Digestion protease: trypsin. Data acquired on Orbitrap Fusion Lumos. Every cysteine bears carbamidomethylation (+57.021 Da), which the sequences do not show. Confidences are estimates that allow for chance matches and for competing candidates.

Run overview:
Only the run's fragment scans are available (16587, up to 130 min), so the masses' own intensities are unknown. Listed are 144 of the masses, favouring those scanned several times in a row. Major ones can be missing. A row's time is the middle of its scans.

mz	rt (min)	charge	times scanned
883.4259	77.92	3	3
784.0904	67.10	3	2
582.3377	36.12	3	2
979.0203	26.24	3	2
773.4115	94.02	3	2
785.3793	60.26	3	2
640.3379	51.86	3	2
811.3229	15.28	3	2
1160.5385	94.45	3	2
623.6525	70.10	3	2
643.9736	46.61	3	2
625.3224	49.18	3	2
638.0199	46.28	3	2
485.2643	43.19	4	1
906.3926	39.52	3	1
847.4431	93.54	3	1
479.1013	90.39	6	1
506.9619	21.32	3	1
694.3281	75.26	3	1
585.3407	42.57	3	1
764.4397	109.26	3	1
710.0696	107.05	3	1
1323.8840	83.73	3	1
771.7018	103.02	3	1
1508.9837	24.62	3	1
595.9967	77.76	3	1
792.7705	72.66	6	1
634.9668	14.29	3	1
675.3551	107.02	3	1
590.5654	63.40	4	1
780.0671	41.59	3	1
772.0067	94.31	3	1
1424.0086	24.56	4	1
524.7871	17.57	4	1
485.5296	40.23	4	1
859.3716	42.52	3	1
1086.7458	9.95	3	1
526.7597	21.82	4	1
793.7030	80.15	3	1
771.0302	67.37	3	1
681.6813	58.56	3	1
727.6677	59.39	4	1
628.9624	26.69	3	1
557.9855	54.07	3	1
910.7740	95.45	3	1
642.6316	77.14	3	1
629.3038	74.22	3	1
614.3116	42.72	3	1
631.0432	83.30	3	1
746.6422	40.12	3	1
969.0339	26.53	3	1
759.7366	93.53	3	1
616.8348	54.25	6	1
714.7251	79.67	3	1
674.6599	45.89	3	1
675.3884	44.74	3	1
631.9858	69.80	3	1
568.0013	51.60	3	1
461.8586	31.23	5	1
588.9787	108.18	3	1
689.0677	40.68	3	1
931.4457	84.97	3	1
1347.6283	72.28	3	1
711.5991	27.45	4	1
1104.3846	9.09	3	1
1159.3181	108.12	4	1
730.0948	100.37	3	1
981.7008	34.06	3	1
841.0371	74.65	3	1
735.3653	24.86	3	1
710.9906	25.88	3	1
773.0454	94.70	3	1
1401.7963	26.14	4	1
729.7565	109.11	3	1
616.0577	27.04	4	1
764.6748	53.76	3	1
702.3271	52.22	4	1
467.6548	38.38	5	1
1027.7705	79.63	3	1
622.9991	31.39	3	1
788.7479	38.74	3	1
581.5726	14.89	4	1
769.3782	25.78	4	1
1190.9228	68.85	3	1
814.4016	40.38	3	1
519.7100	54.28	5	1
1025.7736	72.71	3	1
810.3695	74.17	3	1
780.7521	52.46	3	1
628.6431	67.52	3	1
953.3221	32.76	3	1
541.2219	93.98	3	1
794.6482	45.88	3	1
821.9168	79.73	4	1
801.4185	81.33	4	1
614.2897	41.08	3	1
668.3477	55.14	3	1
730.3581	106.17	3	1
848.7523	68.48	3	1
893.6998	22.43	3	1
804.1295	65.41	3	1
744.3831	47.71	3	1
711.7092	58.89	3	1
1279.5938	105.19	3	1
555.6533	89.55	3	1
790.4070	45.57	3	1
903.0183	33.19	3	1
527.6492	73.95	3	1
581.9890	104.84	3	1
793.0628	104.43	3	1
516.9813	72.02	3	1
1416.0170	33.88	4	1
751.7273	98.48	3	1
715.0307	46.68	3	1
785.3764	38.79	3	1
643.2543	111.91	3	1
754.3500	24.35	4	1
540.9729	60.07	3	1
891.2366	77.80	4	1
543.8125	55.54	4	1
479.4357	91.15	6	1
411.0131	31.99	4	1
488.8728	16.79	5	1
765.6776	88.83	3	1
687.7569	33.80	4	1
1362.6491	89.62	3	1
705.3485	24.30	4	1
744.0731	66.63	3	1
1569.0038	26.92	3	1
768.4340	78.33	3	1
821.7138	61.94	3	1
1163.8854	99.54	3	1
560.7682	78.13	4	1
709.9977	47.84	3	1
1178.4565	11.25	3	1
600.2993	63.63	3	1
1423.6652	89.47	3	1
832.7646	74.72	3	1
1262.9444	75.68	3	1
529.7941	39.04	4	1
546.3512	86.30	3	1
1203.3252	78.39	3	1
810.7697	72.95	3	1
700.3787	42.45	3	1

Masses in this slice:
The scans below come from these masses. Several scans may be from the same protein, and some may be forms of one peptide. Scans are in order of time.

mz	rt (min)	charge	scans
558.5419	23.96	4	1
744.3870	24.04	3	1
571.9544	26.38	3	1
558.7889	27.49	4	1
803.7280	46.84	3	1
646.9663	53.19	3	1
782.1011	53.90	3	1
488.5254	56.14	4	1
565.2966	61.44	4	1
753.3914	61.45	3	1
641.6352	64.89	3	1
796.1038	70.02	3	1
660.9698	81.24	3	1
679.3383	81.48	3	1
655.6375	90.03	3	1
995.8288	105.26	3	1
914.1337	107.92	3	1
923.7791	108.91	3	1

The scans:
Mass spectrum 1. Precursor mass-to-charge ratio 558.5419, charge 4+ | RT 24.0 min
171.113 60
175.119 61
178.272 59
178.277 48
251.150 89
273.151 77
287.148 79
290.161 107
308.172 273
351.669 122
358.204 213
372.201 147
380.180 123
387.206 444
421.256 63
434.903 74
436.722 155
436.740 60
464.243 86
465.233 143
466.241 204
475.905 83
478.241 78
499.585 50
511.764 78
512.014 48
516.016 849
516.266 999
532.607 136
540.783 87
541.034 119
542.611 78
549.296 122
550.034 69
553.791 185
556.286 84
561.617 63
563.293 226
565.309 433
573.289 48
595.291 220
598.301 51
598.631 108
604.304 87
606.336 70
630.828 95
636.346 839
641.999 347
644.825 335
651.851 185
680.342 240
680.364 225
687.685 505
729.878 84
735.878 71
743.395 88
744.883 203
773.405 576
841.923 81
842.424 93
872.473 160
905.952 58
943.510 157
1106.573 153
Peak annotations: y(1) = 175.119, y(3) = 466.241, y(4) = 565.309, y(5) = 636.346, y(6) = 773.405, y(6) 2+ = 387.206, y(7) = 872.473, y(7) 2+ = 436.740, y(8) = 943.510, y(9) = 1106.573, y(9) 2+ = 553.791, y(11) 2+ = 651.851, y(11) 3+ = 434.903, y(12) 2+ = 680.364, y(13) 2+ = 744.883, y(14) 3+ = 542.611, y(15) 2+ = 841.923, y(15) 3+ = 561.617, y(16) 2+ = 905.952, y(16) 3+ = 604.304, y(17) 3+ = 641.999, y(18) 3+ = 687.685, y(18) 4+ = 516.016, y(19) 4+ = 540.783, b(2) = 171.113, b(3) = 308.172, b(4) = 421.256, b(6) = 606.336, b(7) = 743.395, b(7) 2+ = 372.201, b(8) 2+ = 436.722, b(9) 2+ = 465.233, b(11) 2+ = 563.293, b(12) 2+ = 644.825, b(13) 2+ = 680.342, b(14) 2+ = 729.878, b(15) 3+ = 532.607, b(16) 3+ = 556.286, y(13)-H2O 2+ = 735.878, b(3)-H2O = 290.161, int(HL) = 251.150, y(18) 4+ iso1 = 516.266, y(19) 4+ iso1 = 541.034, y(15) 2+ iso1 = 842.424
Proposed sequence: AVHLQGHEGPVYAVHAVYQR
Chance of being right: 0.99

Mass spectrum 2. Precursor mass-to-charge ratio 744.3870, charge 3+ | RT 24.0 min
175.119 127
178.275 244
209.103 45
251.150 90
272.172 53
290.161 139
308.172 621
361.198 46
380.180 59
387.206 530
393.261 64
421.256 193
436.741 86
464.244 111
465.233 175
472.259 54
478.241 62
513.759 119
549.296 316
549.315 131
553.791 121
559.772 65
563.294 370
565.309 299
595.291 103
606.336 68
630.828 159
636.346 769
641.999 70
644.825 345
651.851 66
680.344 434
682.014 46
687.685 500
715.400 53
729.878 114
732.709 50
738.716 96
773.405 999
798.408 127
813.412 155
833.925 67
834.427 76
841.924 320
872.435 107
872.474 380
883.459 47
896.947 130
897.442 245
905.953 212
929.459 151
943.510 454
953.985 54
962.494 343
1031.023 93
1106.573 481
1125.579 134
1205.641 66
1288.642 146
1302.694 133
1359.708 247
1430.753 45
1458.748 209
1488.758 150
The same neutral mass as scan 1, at another charge and at about the same time. Shared peaks include that scan's y(8), y(9), y(9) 2+, y(11) 2+, y(15) 2+, y(16) 2+, y(17) 3+ and y(18) 3+.
Peak annotations: y(1) = 175.119, y(4) = 565.309, y(5) = 636.346, y(6) = 773.405, y(6) 2+ = 387.206, y(7) = 872.474, y(7) 2+ = 436.741, y(8) = 943.510, y(8) 2+ = 472.259, y(9) = 1106.573, y(9) 2+ = 553.791, y(10) = 1205.641, y(11) = 1302.694, y(11) 2+ = 651.851, y(12) = 1359.708, y(13) = 1488.758, y(14) 2+ = 813.412, y(15) 2+ = 841.924, y(16) 2+ = 905.953, y(17) 2+ = 962.494, y(17) 3+ = 641.999, y(18) 2+ = 1031.023, y(18) 3+ = 687.685, b(3) = 308.172, b(4) = 421.256, b(5) = 549.315, b(6) = 606.336, b(8) = 872.435, b(9) = 929.459, b(9) 2+ = 465.233, b(10) 2+ = 513.759, b(11) = 1125.579, b(11) 2+ = 563.294, b(12) = 1288.642, b(12) 2+ = 644.825, b(13) 2+ = 680.344, b(14) = 1458.748, b(14) 2+ = 729.878, b(15) 2+ = 798.408, b(16) 2+ = 833.925, b(17) 2+ = 883.459, y(16)-H2O 2+ = 896.947, y(16)-NH3 2+ = 897.442, y(17)-NH3 2+ = 953.985, b(3)-H2O = 290.161, a(4) = 393.261, a(14) = 1430.753, precursor-NH3 3+ = 738.716, int(HA) = 209.103, int(HL) = 251.150, b(16) 2+ iso1 = 834.427
Proposed sequence: AVHLQGHEGPVYAVHAVYQR
Chance of being right: 0.99

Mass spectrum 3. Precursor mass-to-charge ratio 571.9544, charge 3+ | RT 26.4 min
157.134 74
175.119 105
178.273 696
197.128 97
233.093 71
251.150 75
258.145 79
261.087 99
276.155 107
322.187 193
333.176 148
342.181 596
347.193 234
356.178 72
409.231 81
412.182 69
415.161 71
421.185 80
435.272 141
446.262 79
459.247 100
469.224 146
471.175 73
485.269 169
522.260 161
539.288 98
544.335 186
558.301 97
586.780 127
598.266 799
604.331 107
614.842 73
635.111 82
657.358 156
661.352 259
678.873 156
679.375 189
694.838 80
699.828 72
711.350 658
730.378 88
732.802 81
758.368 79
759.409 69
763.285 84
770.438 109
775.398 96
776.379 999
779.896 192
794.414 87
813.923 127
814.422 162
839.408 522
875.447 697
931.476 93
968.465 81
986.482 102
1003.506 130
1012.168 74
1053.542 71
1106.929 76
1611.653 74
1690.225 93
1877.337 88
Peak annotations: y(2) = 276.155, y(3) = 347.193, y(4) = 446.262, y(6) = 604.331, y(7) = 661.352, y(8) = 776.379, y(9) = 875.447, y(10) = 1003.506, b(3) = 322.187, b(4) = 469.224, b(5) = 598.266, b(6) = 711.350, b(6) 2+ = 356.178, b(7) = 839.408, y(2)-H2O = 258.145, y(8)-H2O = 758.368, y(10)-NH3 = 986.482, int(HL) = 251.150
Proposed sequence: AHLM[Oxidation]EIQVN[Deamidated]GGTVAEK
Chance of being right: 0.98

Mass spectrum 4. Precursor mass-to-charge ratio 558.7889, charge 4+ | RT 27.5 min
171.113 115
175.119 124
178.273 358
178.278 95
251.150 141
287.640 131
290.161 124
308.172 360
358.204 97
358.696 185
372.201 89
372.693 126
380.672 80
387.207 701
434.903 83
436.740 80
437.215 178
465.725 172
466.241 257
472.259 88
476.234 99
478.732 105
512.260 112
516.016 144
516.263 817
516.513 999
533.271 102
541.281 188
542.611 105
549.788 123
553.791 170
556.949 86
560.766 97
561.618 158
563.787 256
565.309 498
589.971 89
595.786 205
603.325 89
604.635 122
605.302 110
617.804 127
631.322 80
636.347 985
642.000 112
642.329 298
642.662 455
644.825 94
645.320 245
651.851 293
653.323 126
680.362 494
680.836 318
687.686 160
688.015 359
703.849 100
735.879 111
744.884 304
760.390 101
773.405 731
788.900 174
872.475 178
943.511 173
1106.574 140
Relative to scan 2, this peptide measures about 0.99 Da heavier. Recurring here: scan 2's y(6) 2+, y(7), y(7) 2+, y(8), y(8) 2+, y(9), y(9) 2+ and y(11) 2+. Shifted by that mass, divided by the ion's charge: scan 2's b(9) 2+ to 465.725, b(11) 2+ to 563.787, b(12) 2+ to 645.320, b(13) 2+ to 680.836, y(17) 3+ to 642.329.
Peak annotations: y(1) = 175.119, y(3) = 466.241, y(4) = 565.309, y(5) = 636.347, y(6) = 773.405, y(6) 2+ = 387.207, y(7) = 872.475, y(7) 2+ = 436.740, y(8) = 943.511, y(8) 2+ = 472.259, y(9) = 1106.574, y(9) 2+ = 553.791, y(10) 2+ = 603.325, y(11) 2+ = 651.851, y(11) 3+ = 434.903, y(12) 2+ = 680.362, y(13) 2+ = 744.884, y(14) 3+ = 542.611, y(15) 3+ = 561.618, y(16) 3+ = 604.635, y(17) 3+ = 642.329, y(18) 3+ = 688.015, y(18) 4+ = 516.263, b(2) = 171.113, b(3) = 308.172, b(7) 2+ = 372.693, b(8) 2+ = 437.215, b(9) 2+ = 465.725, b(11) 2+ = 563.787, b(12) 2+ = 645.320, b(13) 2+ = 680.836, y(13)-H2O 2+ = 735.879, b(3)-H2O = 290.161, b(5)-NH3 = 533.271, int(HL) = 251.150, y(18) 4+ iso1 = 516.513, y(17) 3+ iso1 = 642.662
Proposed sequence: AVHLQ[Deamidated]GHEGPVYAVHAVYQR
Chance of being right: 0.95

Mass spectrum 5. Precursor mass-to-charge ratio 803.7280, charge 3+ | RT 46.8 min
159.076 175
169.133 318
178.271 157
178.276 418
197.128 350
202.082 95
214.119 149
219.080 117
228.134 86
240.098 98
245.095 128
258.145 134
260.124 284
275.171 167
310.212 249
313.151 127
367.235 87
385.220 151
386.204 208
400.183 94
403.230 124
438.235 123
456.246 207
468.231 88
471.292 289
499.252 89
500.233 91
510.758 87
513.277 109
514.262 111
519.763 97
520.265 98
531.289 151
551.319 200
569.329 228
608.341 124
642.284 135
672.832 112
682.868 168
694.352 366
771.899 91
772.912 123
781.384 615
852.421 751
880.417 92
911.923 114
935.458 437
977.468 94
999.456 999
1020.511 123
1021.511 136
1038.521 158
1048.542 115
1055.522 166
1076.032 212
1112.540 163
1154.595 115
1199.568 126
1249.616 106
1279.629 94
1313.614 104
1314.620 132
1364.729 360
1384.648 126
Peak annotations: y(2) = 275.171, y(3) = 403.230, y(4) = 531.289, y(5) = 694.352, y(6) = 781.384, y(7) = 852.421, y(8) = 999.456, y(8) 2+ = 500.233, y(9) = 1112.540, y(10) = 1199.568, y(11) = 1313.614, y(12) = 1384.648, y(18) 2+ = 977.468, b(2) = 159.076, b(3) = 260.124, b(5) = 456.246, b(6) = 569.329, y(2)-NH3 = 258.145, y(3)-H2O = 385.220, y(3)-NH3 = 386.204, y(4)-H2O = 513.277, y(4)-NH3 = 514.262, y(8)-CH4SO = 935.458, y(8)-CH4SO 2+ = 468.231, y(9)-CH4SO = 1048.542, y(11)-CH4SO = 1249.616, y(17)-H2O 2+ = 911.923, b(5)-H2O = 438.235, b(6)-H2O = 551.319, b(7)-H2O = 608.341, b(14)-H2O = 1279.629, int(PV-CO) = 169.133, int(PV) = 197.128, int(NS) = 202.082, int(M[Oxidation]A) = 219.080, int(PVL) = 310.212, int(PVLG) = 367.235, int(PNST) = 400.183, y(11) iso1 = 1314.620
Proposed sequence: SATPVLGPNSTANSIM[Oxidation]ASYQQQK
Chance of being right: 0.99

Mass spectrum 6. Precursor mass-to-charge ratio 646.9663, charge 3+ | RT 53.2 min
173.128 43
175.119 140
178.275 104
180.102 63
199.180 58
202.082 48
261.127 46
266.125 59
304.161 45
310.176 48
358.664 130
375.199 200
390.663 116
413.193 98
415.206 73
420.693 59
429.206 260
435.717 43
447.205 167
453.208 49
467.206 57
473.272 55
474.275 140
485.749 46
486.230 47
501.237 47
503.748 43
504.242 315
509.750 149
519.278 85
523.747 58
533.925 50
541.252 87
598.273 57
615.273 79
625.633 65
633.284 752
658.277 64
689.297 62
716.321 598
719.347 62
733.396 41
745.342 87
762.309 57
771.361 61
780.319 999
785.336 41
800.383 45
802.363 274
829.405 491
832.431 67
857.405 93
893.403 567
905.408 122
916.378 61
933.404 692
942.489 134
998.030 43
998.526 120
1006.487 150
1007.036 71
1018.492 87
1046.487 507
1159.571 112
Peak annotations: y(1) = 175.119, y(2) = 304.161, y(3) = 375.199, y(4) = 504.242, y(5) = 633.284, y(6) = 780.319, y(6) 2+ = 390.663, y(7) = 893.403, y(7) 2+ = 447.205, y(8) = 1006.487, y(8) 2+ = 503.748, b(3) = 413.193, b(4) = 541.252, b(5) = 598.273, b(6) = 745.342, b(7) = 802.363, b(8) = 933.404, b(8) 2+ = 467.206, b(9) = 1046.487, b(9) 2+ = 523.747, b(10) = 1159.571, y(4)-H2O = 486.230, y(5)-H2O = 615.273, y(6)-CH4SO = 716.321, y(6)-H2O = 762.309, y(6)-CH4SO 2+ = 358.664, y(7)-CH4SO = 829.405, y(7)-CH4SO 2+ = 415.206, y(8)-CH4SO = 942.489, b(7)-NH3 = 785.336, b(8)-NH3 = 916.378, a(8) = 905.408, a(9) = 1018.492, precursor-CH4SO 3+ = 625.633, int(LM[Oxidation]) = 261.127, int(QH) = 266.125
Proposed sequence: FQHQGFGMLLM[Oxidation]EEAER
Chance of being right: 0.99

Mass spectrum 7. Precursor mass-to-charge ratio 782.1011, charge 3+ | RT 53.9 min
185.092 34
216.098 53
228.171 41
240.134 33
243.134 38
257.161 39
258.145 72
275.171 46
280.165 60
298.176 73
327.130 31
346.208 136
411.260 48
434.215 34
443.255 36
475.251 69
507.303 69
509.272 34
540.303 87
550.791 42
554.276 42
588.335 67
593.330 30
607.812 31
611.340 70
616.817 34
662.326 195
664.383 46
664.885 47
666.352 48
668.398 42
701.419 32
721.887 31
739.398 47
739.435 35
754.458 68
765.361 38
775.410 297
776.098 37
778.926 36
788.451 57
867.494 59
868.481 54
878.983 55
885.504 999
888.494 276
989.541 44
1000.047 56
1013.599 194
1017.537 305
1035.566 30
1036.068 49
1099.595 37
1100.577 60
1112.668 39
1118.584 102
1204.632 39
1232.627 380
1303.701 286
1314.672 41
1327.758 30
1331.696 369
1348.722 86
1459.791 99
Peak annotations: y(2) = 275.171, y(3) = 346.208, y(4) = 475.251, y(5) = 588.335, y(6) = 701.419, y(7) = 788.451, y(8) = 885.504, y(8) 2+ = 443.255, y(9) = 1013.599, y(9) 2+ = 507.303, y(10) = 1112.668, y(12) = 1327.758, y(12) 2+ = 664.383, b(3) = 434.215, b(5) = 662.326, b(6) = 775.410, b(7) = 888.494, b(8) = 1017.537, b(8) 2+ = 509.272, b(9) = 1118.584, b(10) = 1232.627, b(10) 2+ = 616.817, b(11) = 1331.696, b(11) 2+ = 666.352, b(12) = 1459.791, b(13) 2+ = 778.926, b(15) 2+ = 878.983, b(17) 2+ = 1000.047, b(18) 2+ = 1035.566, b(19) 2+ = 1099.595, y(2)-H2O = 257.161, y(2)-NH3 = 258.145, y(8)-H2O = 867.494, y(8)-NH3 = 868.481, b(9)-H2O = 1100.577, b(9)-H2O 2+ = 550.791, b(10)-H2O 2+ = 607.812, b(11)-NH3 = 1314.672, b(12)-NH3 2+ = 721.887, a(8) = 989.541, a(10) = 1204.632, a(11) = 1303.701, precursor-H2O 3+ = 776.098, int(PS) = 185.092, int(TN) = 216.098, int(VK) = 228.171, int(IE) = 243.134, int(PSI-H2O) = 280.165, int(PSI) = 298.176, int(PSIL) = 411.260, int(PSILE) = 540.303, int(PSILEA) = 611.340, y(12) 2+ iso1 = 664.885, b(18) 2+ iso1 = 1036.068
Proposed sequence: YNRLDIIETNVKPSILEAQK
Chance of being right: 0.99

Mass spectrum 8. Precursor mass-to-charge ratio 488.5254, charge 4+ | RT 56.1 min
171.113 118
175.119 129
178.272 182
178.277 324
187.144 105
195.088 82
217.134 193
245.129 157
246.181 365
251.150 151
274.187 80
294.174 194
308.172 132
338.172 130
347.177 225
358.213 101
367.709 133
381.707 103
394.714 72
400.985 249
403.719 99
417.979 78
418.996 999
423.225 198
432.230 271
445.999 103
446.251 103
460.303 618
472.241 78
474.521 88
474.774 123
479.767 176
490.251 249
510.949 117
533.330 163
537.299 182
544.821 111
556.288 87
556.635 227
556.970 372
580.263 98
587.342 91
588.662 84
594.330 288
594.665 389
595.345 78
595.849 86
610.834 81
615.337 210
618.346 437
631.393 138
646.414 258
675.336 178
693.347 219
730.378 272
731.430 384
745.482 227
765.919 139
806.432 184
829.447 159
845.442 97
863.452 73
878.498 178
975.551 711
Peak annotations: y(2) = 246.181, y(4) = 490.251, y(5) = 618.346, y(6) = 731.430, y(7) = 878.498, y(8) = 975.551, y(9) 2+ = 544.821, y(10) 2+ = 595.345, y(11) 3+ = 446.251, y(13) 2+ = 765.919, y(13) 3+ = 510.949, y(14) 3+ = 556.635, y(15) 3+ = 594.330, y(15) 4+ = 445.999, b(2) = 171.113, b(6) = 615.337, b(6) 2+ = 308.172, b(7) 2+ = 381.707, b(8) = 863.452, b(8) 2+ = 432.230, b(10) 2+ = 537.299, b(11) 2+ = 610.834, y(4)-H2O = 472.241, b(8)-H2O = 845.442, b(8)-H2O 2+ = 423.225, b(9)-H2O 2+ = 479.767, a(6) = 587.342, int(HG) = 195.088, int(PF-CO) = 217.134, int(PF) = 245.129, int(LH) = 251.150, int(LPF) = 358.213, int(PFLKDE) = 730.378, y(14) 3+ iso1 = 556.970, y(15) 3+ iso1 = 594.665, y(10) 2+ iso1 = 595.849
Proposed sequence: GLLHGHFTLPFLKDEVK
Chance of being right: 0.99

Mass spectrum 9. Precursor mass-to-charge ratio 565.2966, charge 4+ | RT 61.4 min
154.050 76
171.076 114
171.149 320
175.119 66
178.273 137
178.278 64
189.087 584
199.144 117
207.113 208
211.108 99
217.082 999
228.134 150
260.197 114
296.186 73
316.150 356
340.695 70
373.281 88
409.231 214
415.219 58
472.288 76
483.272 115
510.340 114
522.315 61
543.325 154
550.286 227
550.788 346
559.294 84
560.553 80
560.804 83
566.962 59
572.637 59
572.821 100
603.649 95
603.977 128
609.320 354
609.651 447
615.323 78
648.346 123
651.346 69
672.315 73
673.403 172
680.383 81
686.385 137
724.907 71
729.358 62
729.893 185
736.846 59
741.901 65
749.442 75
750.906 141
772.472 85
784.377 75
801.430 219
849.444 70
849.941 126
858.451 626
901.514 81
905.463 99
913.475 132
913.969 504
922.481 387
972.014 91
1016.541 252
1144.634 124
Peak annotations: y(2) = 260.197, y(3) = 373.281, y(4) = 510.340, y(5) = 673.403, y(6) = 772.472, y(7) = 901.514, y(8) = 1016.541, y(9) = 1144.634, y(9) 2+ = 572.821, y(11) 2+ = 686.385, y(12) 2+ = 750.906, y(13) 2+ = 801.430, y(14) 2+ = 858.451, y(14) 3+ = 572.637, y(15) 2+ = 922.481, y(15) 3+ = 615.323, y(16) 2+ = 972.014, y(16) 3+ = 648.346, b(2) = 217.082, b(3) = 316.150, b(4) = 415.219, y(12)-H2O 2+ = 741.901, y(14)-H2O 2+ = 849.444, y(14)-NH3 2+ = 849.941, y(15)-H2O 2+ = 913.475, y(15)-NH3 2+ = 913.969, b(14)-H2O 2+ = 784.377, a(2) = 189.087, int(VV-CO) = 171.149, int(VV) = 199.144, int(VQ) = 228.134
Proposed sequence: SEVVQNTENLKDEVYHILK
Chance of being right: 0.99

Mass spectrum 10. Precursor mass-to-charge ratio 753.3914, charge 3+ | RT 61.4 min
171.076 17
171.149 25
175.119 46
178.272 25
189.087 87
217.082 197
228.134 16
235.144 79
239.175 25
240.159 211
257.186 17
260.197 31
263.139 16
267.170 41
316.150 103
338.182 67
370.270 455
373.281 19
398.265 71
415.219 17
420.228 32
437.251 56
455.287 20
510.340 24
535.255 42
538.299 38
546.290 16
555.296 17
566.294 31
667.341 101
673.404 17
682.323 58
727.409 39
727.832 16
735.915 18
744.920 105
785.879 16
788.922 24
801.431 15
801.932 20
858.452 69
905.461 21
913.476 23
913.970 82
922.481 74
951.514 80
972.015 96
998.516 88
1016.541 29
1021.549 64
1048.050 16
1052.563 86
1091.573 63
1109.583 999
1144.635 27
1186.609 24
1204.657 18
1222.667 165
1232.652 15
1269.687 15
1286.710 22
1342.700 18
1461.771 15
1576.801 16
Same neutral mass as scan 9, in a different charge state and at about the same time. The peaks in common include scan 9's y(4), y(5), y(8), y(9), y(13) 2+, y(14) 2+, y(15) 2+ and y(16) 2+.
Peak annotations: y(2) = 260.197, y(3) = 373.281, y(4) = 510.340, y(5) = 673.404, y(8) = 1016.541, y(9) = 1144.635, y(13) 2+ = 801.431, y(14) 2+ = 858.452, y(15) 2+ = 922.481, y(16) 2+ = 972.015, y(17) 2+ = 1021.549, b(2) = 217.082, b(3) = 316.150, b(4) = 415.219, y(15)-H2O 2+ = 913.476, y(15)-NH3 2+ = 913.970, a(2) = 189.087, y(13) 2+ iso1 = 801.932
Proposed sequence: SEVVQNTENLKDEVYHILK
Chance of being right: 0.99

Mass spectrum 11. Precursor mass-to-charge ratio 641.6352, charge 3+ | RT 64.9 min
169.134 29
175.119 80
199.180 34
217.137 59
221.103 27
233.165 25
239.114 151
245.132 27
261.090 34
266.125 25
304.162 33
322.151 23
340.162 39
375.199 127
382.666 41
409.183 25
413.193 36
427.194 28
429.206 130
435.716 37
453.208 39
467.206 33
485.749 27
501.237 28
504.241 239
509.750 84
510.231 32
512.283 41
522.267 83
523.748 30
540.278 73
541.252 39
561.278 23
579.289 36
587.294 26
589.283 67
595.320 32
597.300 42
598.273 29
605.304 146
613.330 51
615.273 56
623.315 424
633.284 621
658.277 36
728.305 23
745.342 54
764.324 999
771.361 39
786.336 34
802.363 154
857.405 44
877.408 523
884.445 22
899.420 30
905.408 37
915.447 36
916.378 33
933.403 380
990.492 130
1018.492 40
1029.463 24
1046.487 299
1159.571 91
Compared with scan 6, the neutral mass is about 15.99 Da lighter. Shared peaks include scan 6's b(9), b(9) 2+, b(10), y(1), y(2), y(3), y(4) and y(5). Moved by the same mass, divided by the ion's charge: scan 6's y(6) to 764.324, y(6) 2+ to 382.666, y(7) to 877.408, y(8) to 990.492.
Peak annotations: y(1) = 175.119, y(2) = 304.162, y(3) = 375.199, y(4) = 504.241, y(5) = 633.284, y(6) = 764.324, y(6) 2+ = 382.666, y(7) = 877.408, y(8) = 990.492, b(3) = 413.193, b(4) = 541.252, b(5) = 598.273, b(6) = 745.342, b(7) = 802.363, b(8) = 933.403, b(8) 2+ = 467.206, b(9) = 1046.487, b(9) 2+ = 523.748, b(10) = 1159.571, y(5)-H2O = 615.273, b(8)-NH3 = 916.378, b(9)-NH3 = 1029.463, a(8) = 905.408, a(9) = 1018.492, int(ML-CO) = 217.137, int(ML) = 245.132, int(ME) = 261.090, int(QH) = 266.125
Proposed sequence: FQHQGFGMLLMEEAER
Chance of being right: 0.99

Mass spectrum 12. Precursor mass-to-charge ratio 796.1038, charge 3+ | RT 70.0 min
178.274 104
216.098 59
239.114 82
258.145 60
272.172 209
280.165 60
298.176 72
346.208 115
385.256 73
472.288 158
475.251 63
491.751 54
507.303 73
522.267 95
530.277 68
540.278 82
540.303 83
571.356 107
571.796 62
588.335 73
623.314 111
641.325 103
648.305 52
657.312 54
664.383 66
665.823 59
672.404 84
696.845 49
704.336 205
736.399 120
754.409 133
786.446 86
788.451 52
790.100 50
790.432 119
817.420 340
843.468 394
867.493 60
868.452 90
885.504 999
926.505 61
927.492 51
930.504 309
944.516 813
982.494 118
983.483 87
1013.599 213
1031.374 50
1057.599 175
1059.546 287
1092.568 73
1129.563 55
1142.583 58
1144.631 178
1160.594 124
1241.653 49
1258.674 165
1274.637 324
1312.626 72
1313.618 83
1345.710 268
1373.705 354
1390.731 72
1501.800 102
Peak annotations: y(3) = 346.208, y(4) = 475.251, y(5) = 588.335, y(7) = 788.451, y(8) = 885.504, y(9) = 1013.599, y(9) 2+ = 507.303, y(12) 2+ = 664.383, b(5) = 704.336, b(6) = 817.420, b(7) = 930.504, b(8) = 1059.546, b(8) 2+ = 530.277, b(9) = 1160.594, b(10) = 1274.637, b(11) = 1373.705, b(12) = 1501.800, y(2)-NH3 = 258.145, y(8)-H2O = 867.493, b(9)-H2O = 1142.583, b(9)-H2O 2+ = 571.796, a(11) = 1345.710, precursor-H2O 3+ = 790.100, precursor-NH3 3+ = 790.432, int(TN) = 216.098, int(PSI-H2O) = 280.165, int(PSI) = 298.176, int(PSILE) = 540.303
Proposed sequence: [Acetyl]-YNRLDIIETNVKPSILEAQK
Chance of being right: 0.30
Competing matches: other - 0.70

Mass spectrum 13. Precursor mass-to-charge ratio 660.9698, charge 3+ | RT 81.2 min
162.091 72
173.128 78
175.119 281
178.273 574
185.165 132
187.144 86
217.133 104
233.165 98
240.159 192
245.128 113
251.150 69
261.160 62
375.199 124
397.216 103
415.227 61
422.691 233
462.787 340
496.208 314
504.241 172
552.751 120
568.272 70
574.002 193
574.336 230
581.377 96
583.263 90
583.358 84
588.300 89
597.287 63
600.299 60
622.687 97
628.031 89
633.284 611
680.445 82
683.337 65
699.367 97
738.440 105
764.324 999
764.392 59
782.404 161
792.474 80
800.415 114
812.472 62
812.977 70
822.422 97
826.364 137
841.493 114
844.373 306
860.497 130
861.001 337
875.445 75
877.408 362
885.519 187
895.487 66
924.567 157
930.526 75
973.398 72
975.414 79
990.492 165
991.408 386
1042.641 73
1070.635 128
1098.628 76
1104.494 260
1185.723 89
Compared with scan 6, the neutral mass is about 42.01 Da heavier. Shared peaks include that scan's y(1), y(3), y(4) and y(5). Moved by the same mass: scan 6's b(4) to 583.263, b(7) to 844.373.
Peak annotations: y(1) = 175.119, y(3) = 375.199, y(4) = 504.241, y(5) = 633.284, y(6) = 764.324, y(7) = 877.408, y(8) = 990.492, b(4) = 583.263, b(7) = 844.373, b(7) 2+ = 422.691, b(8) = 991.408, b(8) 2+ = 496.208, b(9) = 1104.494, b(9) 2+ = 552.751, b(7)-H2O = 826.364, b(8)-H2O = 973.398, a(1) = 162.091
Proposed sequence: [Acetyl]-FQHQGFGM[Oxidation]LLMEEAER
Chance of being right: 0.70
Competing matches: other - 0.30

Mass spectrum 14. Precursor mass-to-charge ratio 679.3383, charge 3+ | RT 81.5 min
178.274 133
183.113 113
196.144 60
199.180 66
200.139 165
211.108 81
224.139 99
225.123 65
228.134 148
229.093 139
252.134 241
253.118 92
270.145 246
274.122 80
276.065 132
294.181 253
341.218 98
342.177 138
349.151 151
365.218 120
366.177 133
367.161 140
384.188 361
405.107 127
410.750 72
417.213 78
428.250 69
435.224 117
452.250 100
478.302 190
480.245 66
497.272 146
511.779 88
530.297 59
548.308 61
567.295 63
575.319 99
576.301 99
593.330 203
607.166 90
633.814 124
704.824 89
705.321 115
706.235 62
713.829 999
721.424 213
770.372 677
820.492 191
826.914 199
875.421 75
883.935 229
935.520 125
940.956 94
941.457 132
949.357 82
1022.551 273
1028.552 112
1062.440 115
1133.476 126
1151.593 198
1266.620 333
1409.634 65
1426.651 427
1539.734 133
Peak annotations: y(2) = 294.181, y(3) = 365.218, y(3) 2+ = 183.113, y(4) = 478.302, y(5) = 593.330, y(6) = 721.424, y(7) = 820.492, y(7) 2+ = 410.750, y(8) = 935.520, y(9) = 1022.551, y(9) 2+ = 511.779, y(10) = 1151.593, y(10) 2+ = 576.301, y(11) = 1266.620, y(11) 2+ = 633.814, y(12) = 1426.651, y(12) 2+ = 713.829, y(13) = 1539.734, y(14) 2+ = 826.914, y(15) 2+ = 883.935, y(16) 2+ = 940.956, b(2) = 270.145, b(3) = 384.188, b(4) = 497.272, y(5)-H2O = 575.319, y(10)-H2O 2+ = 567.295, y(12)-NH3 = 1409.634, y(12)-H2O 2+ = 704.824, y(12)-NH3 2+ = 705.321, y(15)-NH3 2+ = 875.421, b(2)-H2O = 252.134, b(2)-NH3 = 253.118, b(3)-H2O = 366.177, b(3)-NH3 = 367.161, b(4)-NH3 = 480.245, int(NL-CO) = 200.139, int(NL) = 228.134, int(NN) = 229.093, int(IC) = 274.122, int(CD) = 276.065, int(NLI) = 341.218, int(NNL) = 342.177, int(CDE) = 405.107, int(KDLA) = 428.250, y(16) 2+ iso1 = 941.457
Proposed sequence: [Acetyl]-LNNLICDESDVKDLAFK
Chance of being right: 0.30
Competing matches: other - 0.70

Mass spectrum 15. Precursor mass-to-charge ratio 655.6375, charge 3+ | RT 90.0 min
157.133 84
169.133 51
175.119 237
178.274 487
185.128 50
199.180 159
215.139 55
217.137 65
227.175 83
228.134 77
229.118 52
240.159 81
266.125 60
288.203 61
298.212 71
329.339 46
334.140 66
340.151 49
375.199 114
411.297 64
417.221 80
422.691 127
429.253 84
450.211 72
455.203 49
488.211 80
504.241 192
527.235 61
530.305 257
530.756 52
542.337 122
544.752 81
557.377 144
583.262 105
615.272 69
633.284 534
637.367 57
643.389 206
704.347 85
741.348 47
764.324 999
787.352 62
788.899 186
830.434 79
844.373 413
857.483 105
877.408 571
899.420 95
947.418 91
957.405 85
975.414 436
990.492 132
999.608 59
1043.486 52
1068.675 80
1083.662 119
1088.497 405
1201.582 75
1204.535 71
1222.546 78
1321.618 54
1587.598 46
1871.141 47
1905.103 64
Relative to scan 11, the neutral mass is about 42.01 Da heavier. Shared peaks include scan 11's y(1), y(3), y(4), y(5), y(6), y(7) and y(8). Shifted by that mass: scan 11's b(3) to 455.203, b(4) to 583.262, b(6) to 787.352, b(7) to 844.373, b(8) to 975.414.
Peak annotations: y(1) = 175.119, y(3) = 375.199, y(4) = 504.241, y(5) = 633.284, y(6) = 764.324, y(7) = 877.408, y(8) = 990.492, b(3) = 455.203, b(4) = 583.262, b(6) = 787.352, b(7) = 844.373, b(7) 2+ = 422.691, b(8) = 975.414, b(8) 2+ = 488.211, b(9) = 1088.497, b(9) 2+ = 544.752, b(10) = 1201.582, y(5)-H2O = 615.272, b(8)-H2O = 957.405, a(8) = 947.418, int(LL-CO) = 199.180, int(LL) = 227.175, int(QH) = 266.125
Proposed sequence: [Acetyl]-FQHQGFGMLLMEEAER
Chance of being right: 0.50
Competing matches: other - 0.50

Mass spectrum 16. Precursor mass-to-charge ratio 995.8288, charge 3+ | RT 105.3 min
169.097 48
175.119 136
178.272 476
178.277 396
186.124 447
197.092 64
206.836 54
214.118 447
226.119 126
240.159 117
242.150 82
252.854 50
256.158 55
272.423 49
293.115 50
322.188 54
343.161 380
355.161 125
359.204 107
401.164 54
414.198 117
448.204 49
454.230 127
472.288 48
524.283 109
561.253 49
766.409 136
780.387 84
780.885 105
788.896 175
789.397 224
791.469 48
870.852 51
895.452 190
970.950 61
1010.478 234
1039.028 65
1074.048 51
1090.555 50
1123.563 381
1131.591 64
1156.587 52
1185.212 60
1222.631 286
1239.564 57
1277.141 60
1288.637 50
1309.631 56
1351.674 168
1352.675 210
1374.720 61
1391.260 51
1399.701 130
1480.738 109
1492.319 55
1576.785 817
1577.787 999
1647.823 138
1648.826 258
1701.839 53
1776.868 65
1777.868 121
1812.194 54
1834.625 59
Peak annotations: y(1) = 175.119, y(2) = 322.188, y(4) = 524.283, y(6) = 766.409, y(7) = 895.452, y(8) = 1010.478, y(9) = 1123.563, y(10) = 1222.631, y(11) = 1351.674, y(13) = 1576.785, y(13) 2+ = 788.896, y(14) = 1647.823, y(15) = 1776.868, y(13)-NH3 2+ = 780.387, int(NVE) = 343.161, int(PQE) = 355.161, int(NVEA) = 414.198, int(PQEV) = 454.230, y(13)-NH3 2+ iso1 = 780.885, y(13) 2+ iso1 = 789.397, y(11) iso1 = 1352.675, y(13) iso1 = 1577.787, y(14) iso1 = 1648.826, y(15) iso1 = 1777.868
Proposed sequence: HKAHYVLM[Oxidation]NVEAPQEVIDELETTFR
Chance of being right: 0.85
Competing matches: H[Oxidation]KAHYVLMNVEAPQEVIDELETTFR - 0.10
Positional isomers that this scan does not fully resolve.

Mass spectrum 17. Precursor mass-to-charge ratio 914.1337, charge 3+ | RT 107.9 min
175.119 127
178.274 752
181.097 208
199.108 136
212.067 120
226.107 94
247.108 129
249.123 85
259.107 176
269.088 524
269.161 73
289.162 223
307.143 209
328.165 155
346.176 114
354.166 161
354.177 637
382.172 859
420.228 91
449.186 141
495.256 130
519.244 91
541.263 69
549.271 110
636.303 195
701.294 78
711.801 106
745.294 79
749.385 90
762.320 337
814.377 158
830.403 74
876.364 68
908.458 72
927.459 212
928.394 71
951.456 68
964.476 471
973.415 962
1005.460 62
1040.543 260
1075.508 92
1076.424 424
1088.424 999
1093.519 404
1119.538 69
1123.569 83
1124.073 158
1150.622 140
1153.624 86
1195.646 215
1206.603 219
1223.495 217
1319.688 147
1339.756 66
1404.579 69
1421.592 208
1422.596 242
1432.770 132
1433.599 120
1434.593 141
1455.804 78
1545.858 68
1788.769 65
Peak annotations: y(2) = 307.143, y(3) = 420.228, y(4) = 549.271, y(5) = 636.303, y(6) = 749.385, y(9) = 964.476, y(10) = 1093.519, y(11) = 1206.603, y(12) = 1319.688, y(13) = 1432.770, y(14) = 1545.858, y(20) 2+ = 1123.569, b(2) = 212.067, b(3) = 269.088, b(4) = 382.172, b(5) = 495.256, y(10)-H2O = 1075.508, a(4) = 354.177, precursor-NH3 3+ = 908.458, int(PLSNE) = 541.263, int(PLSNEC) = 701.294, y(20) 2+ iso1 = 1124.073
Proposed sequence: N[Ammonia-loss]NGILPLSNECLLLIEGGTLSEICK
Chance of being right: 0.35
Competing matches: NN[Ammonia-loss]GILPLSNECLLLIEGGTLSEICK - 0.35; other - 0.30
Positional isomers that this scan does not fully resolve.

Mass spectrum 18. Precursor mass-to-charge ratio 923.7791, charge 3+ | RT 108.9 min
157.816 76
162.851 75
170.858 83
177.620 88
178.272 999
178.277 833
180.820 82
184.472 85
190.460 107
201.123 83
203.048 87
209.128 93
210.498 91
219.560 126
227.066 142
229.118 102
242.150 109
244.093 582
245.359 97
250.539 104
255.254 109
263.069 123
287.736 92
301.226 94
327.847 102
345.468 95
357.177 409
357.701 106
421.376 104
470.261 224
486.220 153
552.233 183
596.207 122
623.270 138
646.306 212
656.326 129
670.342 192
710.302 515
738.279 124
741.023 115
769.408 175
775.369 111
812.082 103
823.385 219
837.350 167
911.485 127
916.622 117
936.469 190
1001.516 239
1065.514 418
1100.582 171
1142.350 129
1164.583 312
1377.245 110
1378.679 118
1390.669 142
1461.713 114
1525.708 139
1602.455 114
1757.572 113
Peak annotations: y(4) = 552.233, y(5) = 623.270, y(6) = 710.302, y(7) = 823.385, y(8) = 936.469, y(9) = 1065.514, y(10) = 1164.583, y(12) = 1378.679, y(13) = 1525.708, b(2) = 244.093, b(3) = 357.177, b(4) = 470.261, b(6) = 670.342, b(7) = 769.408, y(6)-CH4SO = 646.306, y(9)-CH4SO = 1001.516, y(10)-CH4SO = 1100.582, y(13)-CH4SO = 1461.713, b(2)-NH3 = 227.066
Proposed sequence: DQIIEAVSAMSVM[Oxidation]DVVELISAM[Oxidation]EEK
Chance of being right: 0.85
Competing matches: DQIIEAVSAM[Oxidation]SVMDVVELISAM[Oxidation]EEK - 0.10
Positional isomers that this scan does not fully resolve.

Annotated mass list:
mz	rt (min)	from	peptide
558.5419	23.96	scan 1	AVHLQGHEGPVYAVHAVYQR
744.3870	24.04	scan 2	AVHLQGHEGPVYAVHAVYQR
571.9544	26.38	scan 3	AHLM[Oxidation]EIQVN[Deamidated]GGTVAEK
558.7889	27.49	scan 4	AVHLQ[Deamidated]GHEGPVYAVHAVYQR
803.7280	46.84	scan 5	SATPVLGPNSTANSIM[Oxidation]ASYQQQK
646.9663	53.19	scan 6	FQHQGFGMLLM[Oxidation]EEAER
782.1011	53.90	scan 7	YNRLDIIETNVKPSILEAQK
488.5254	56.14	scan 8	GLLHGHFTLPFLKDEVK
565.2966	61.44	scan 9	SEVVQNTENLKDEVYHILK
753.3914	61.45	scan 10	SEVVQNTENLKDEVYHILK
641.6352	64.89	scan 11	FQHQGFGMLLMEEAER
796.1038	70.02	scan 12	[Acetyl]-YNRLDIIETNVKPSILEAQK (only a guess)
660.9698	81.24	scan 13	[Acetyl]-FQHQGFGM[Oxidation]LLMEEAER (uncertain)
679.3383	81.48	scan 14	[Acetyl]-LNNLICDESDVKDLAFK (only a guess)
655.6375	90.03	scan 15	[Acetyl]-FQHQGFGMLLMEEAER (uncertain)
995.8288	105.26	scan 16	HKAHYVLM[Oxidation]NVEAPQEVIDELETTFR (site uncertain)
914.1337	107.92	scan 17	N[Ammonia-loss]NGILPLSNECLLLIEGGTLSEICK (only a guess)
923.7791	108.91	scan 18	DQIIEAVSAMSVM[Oxidation]DVVELISAM[Oxidation]EEK (site uncertain)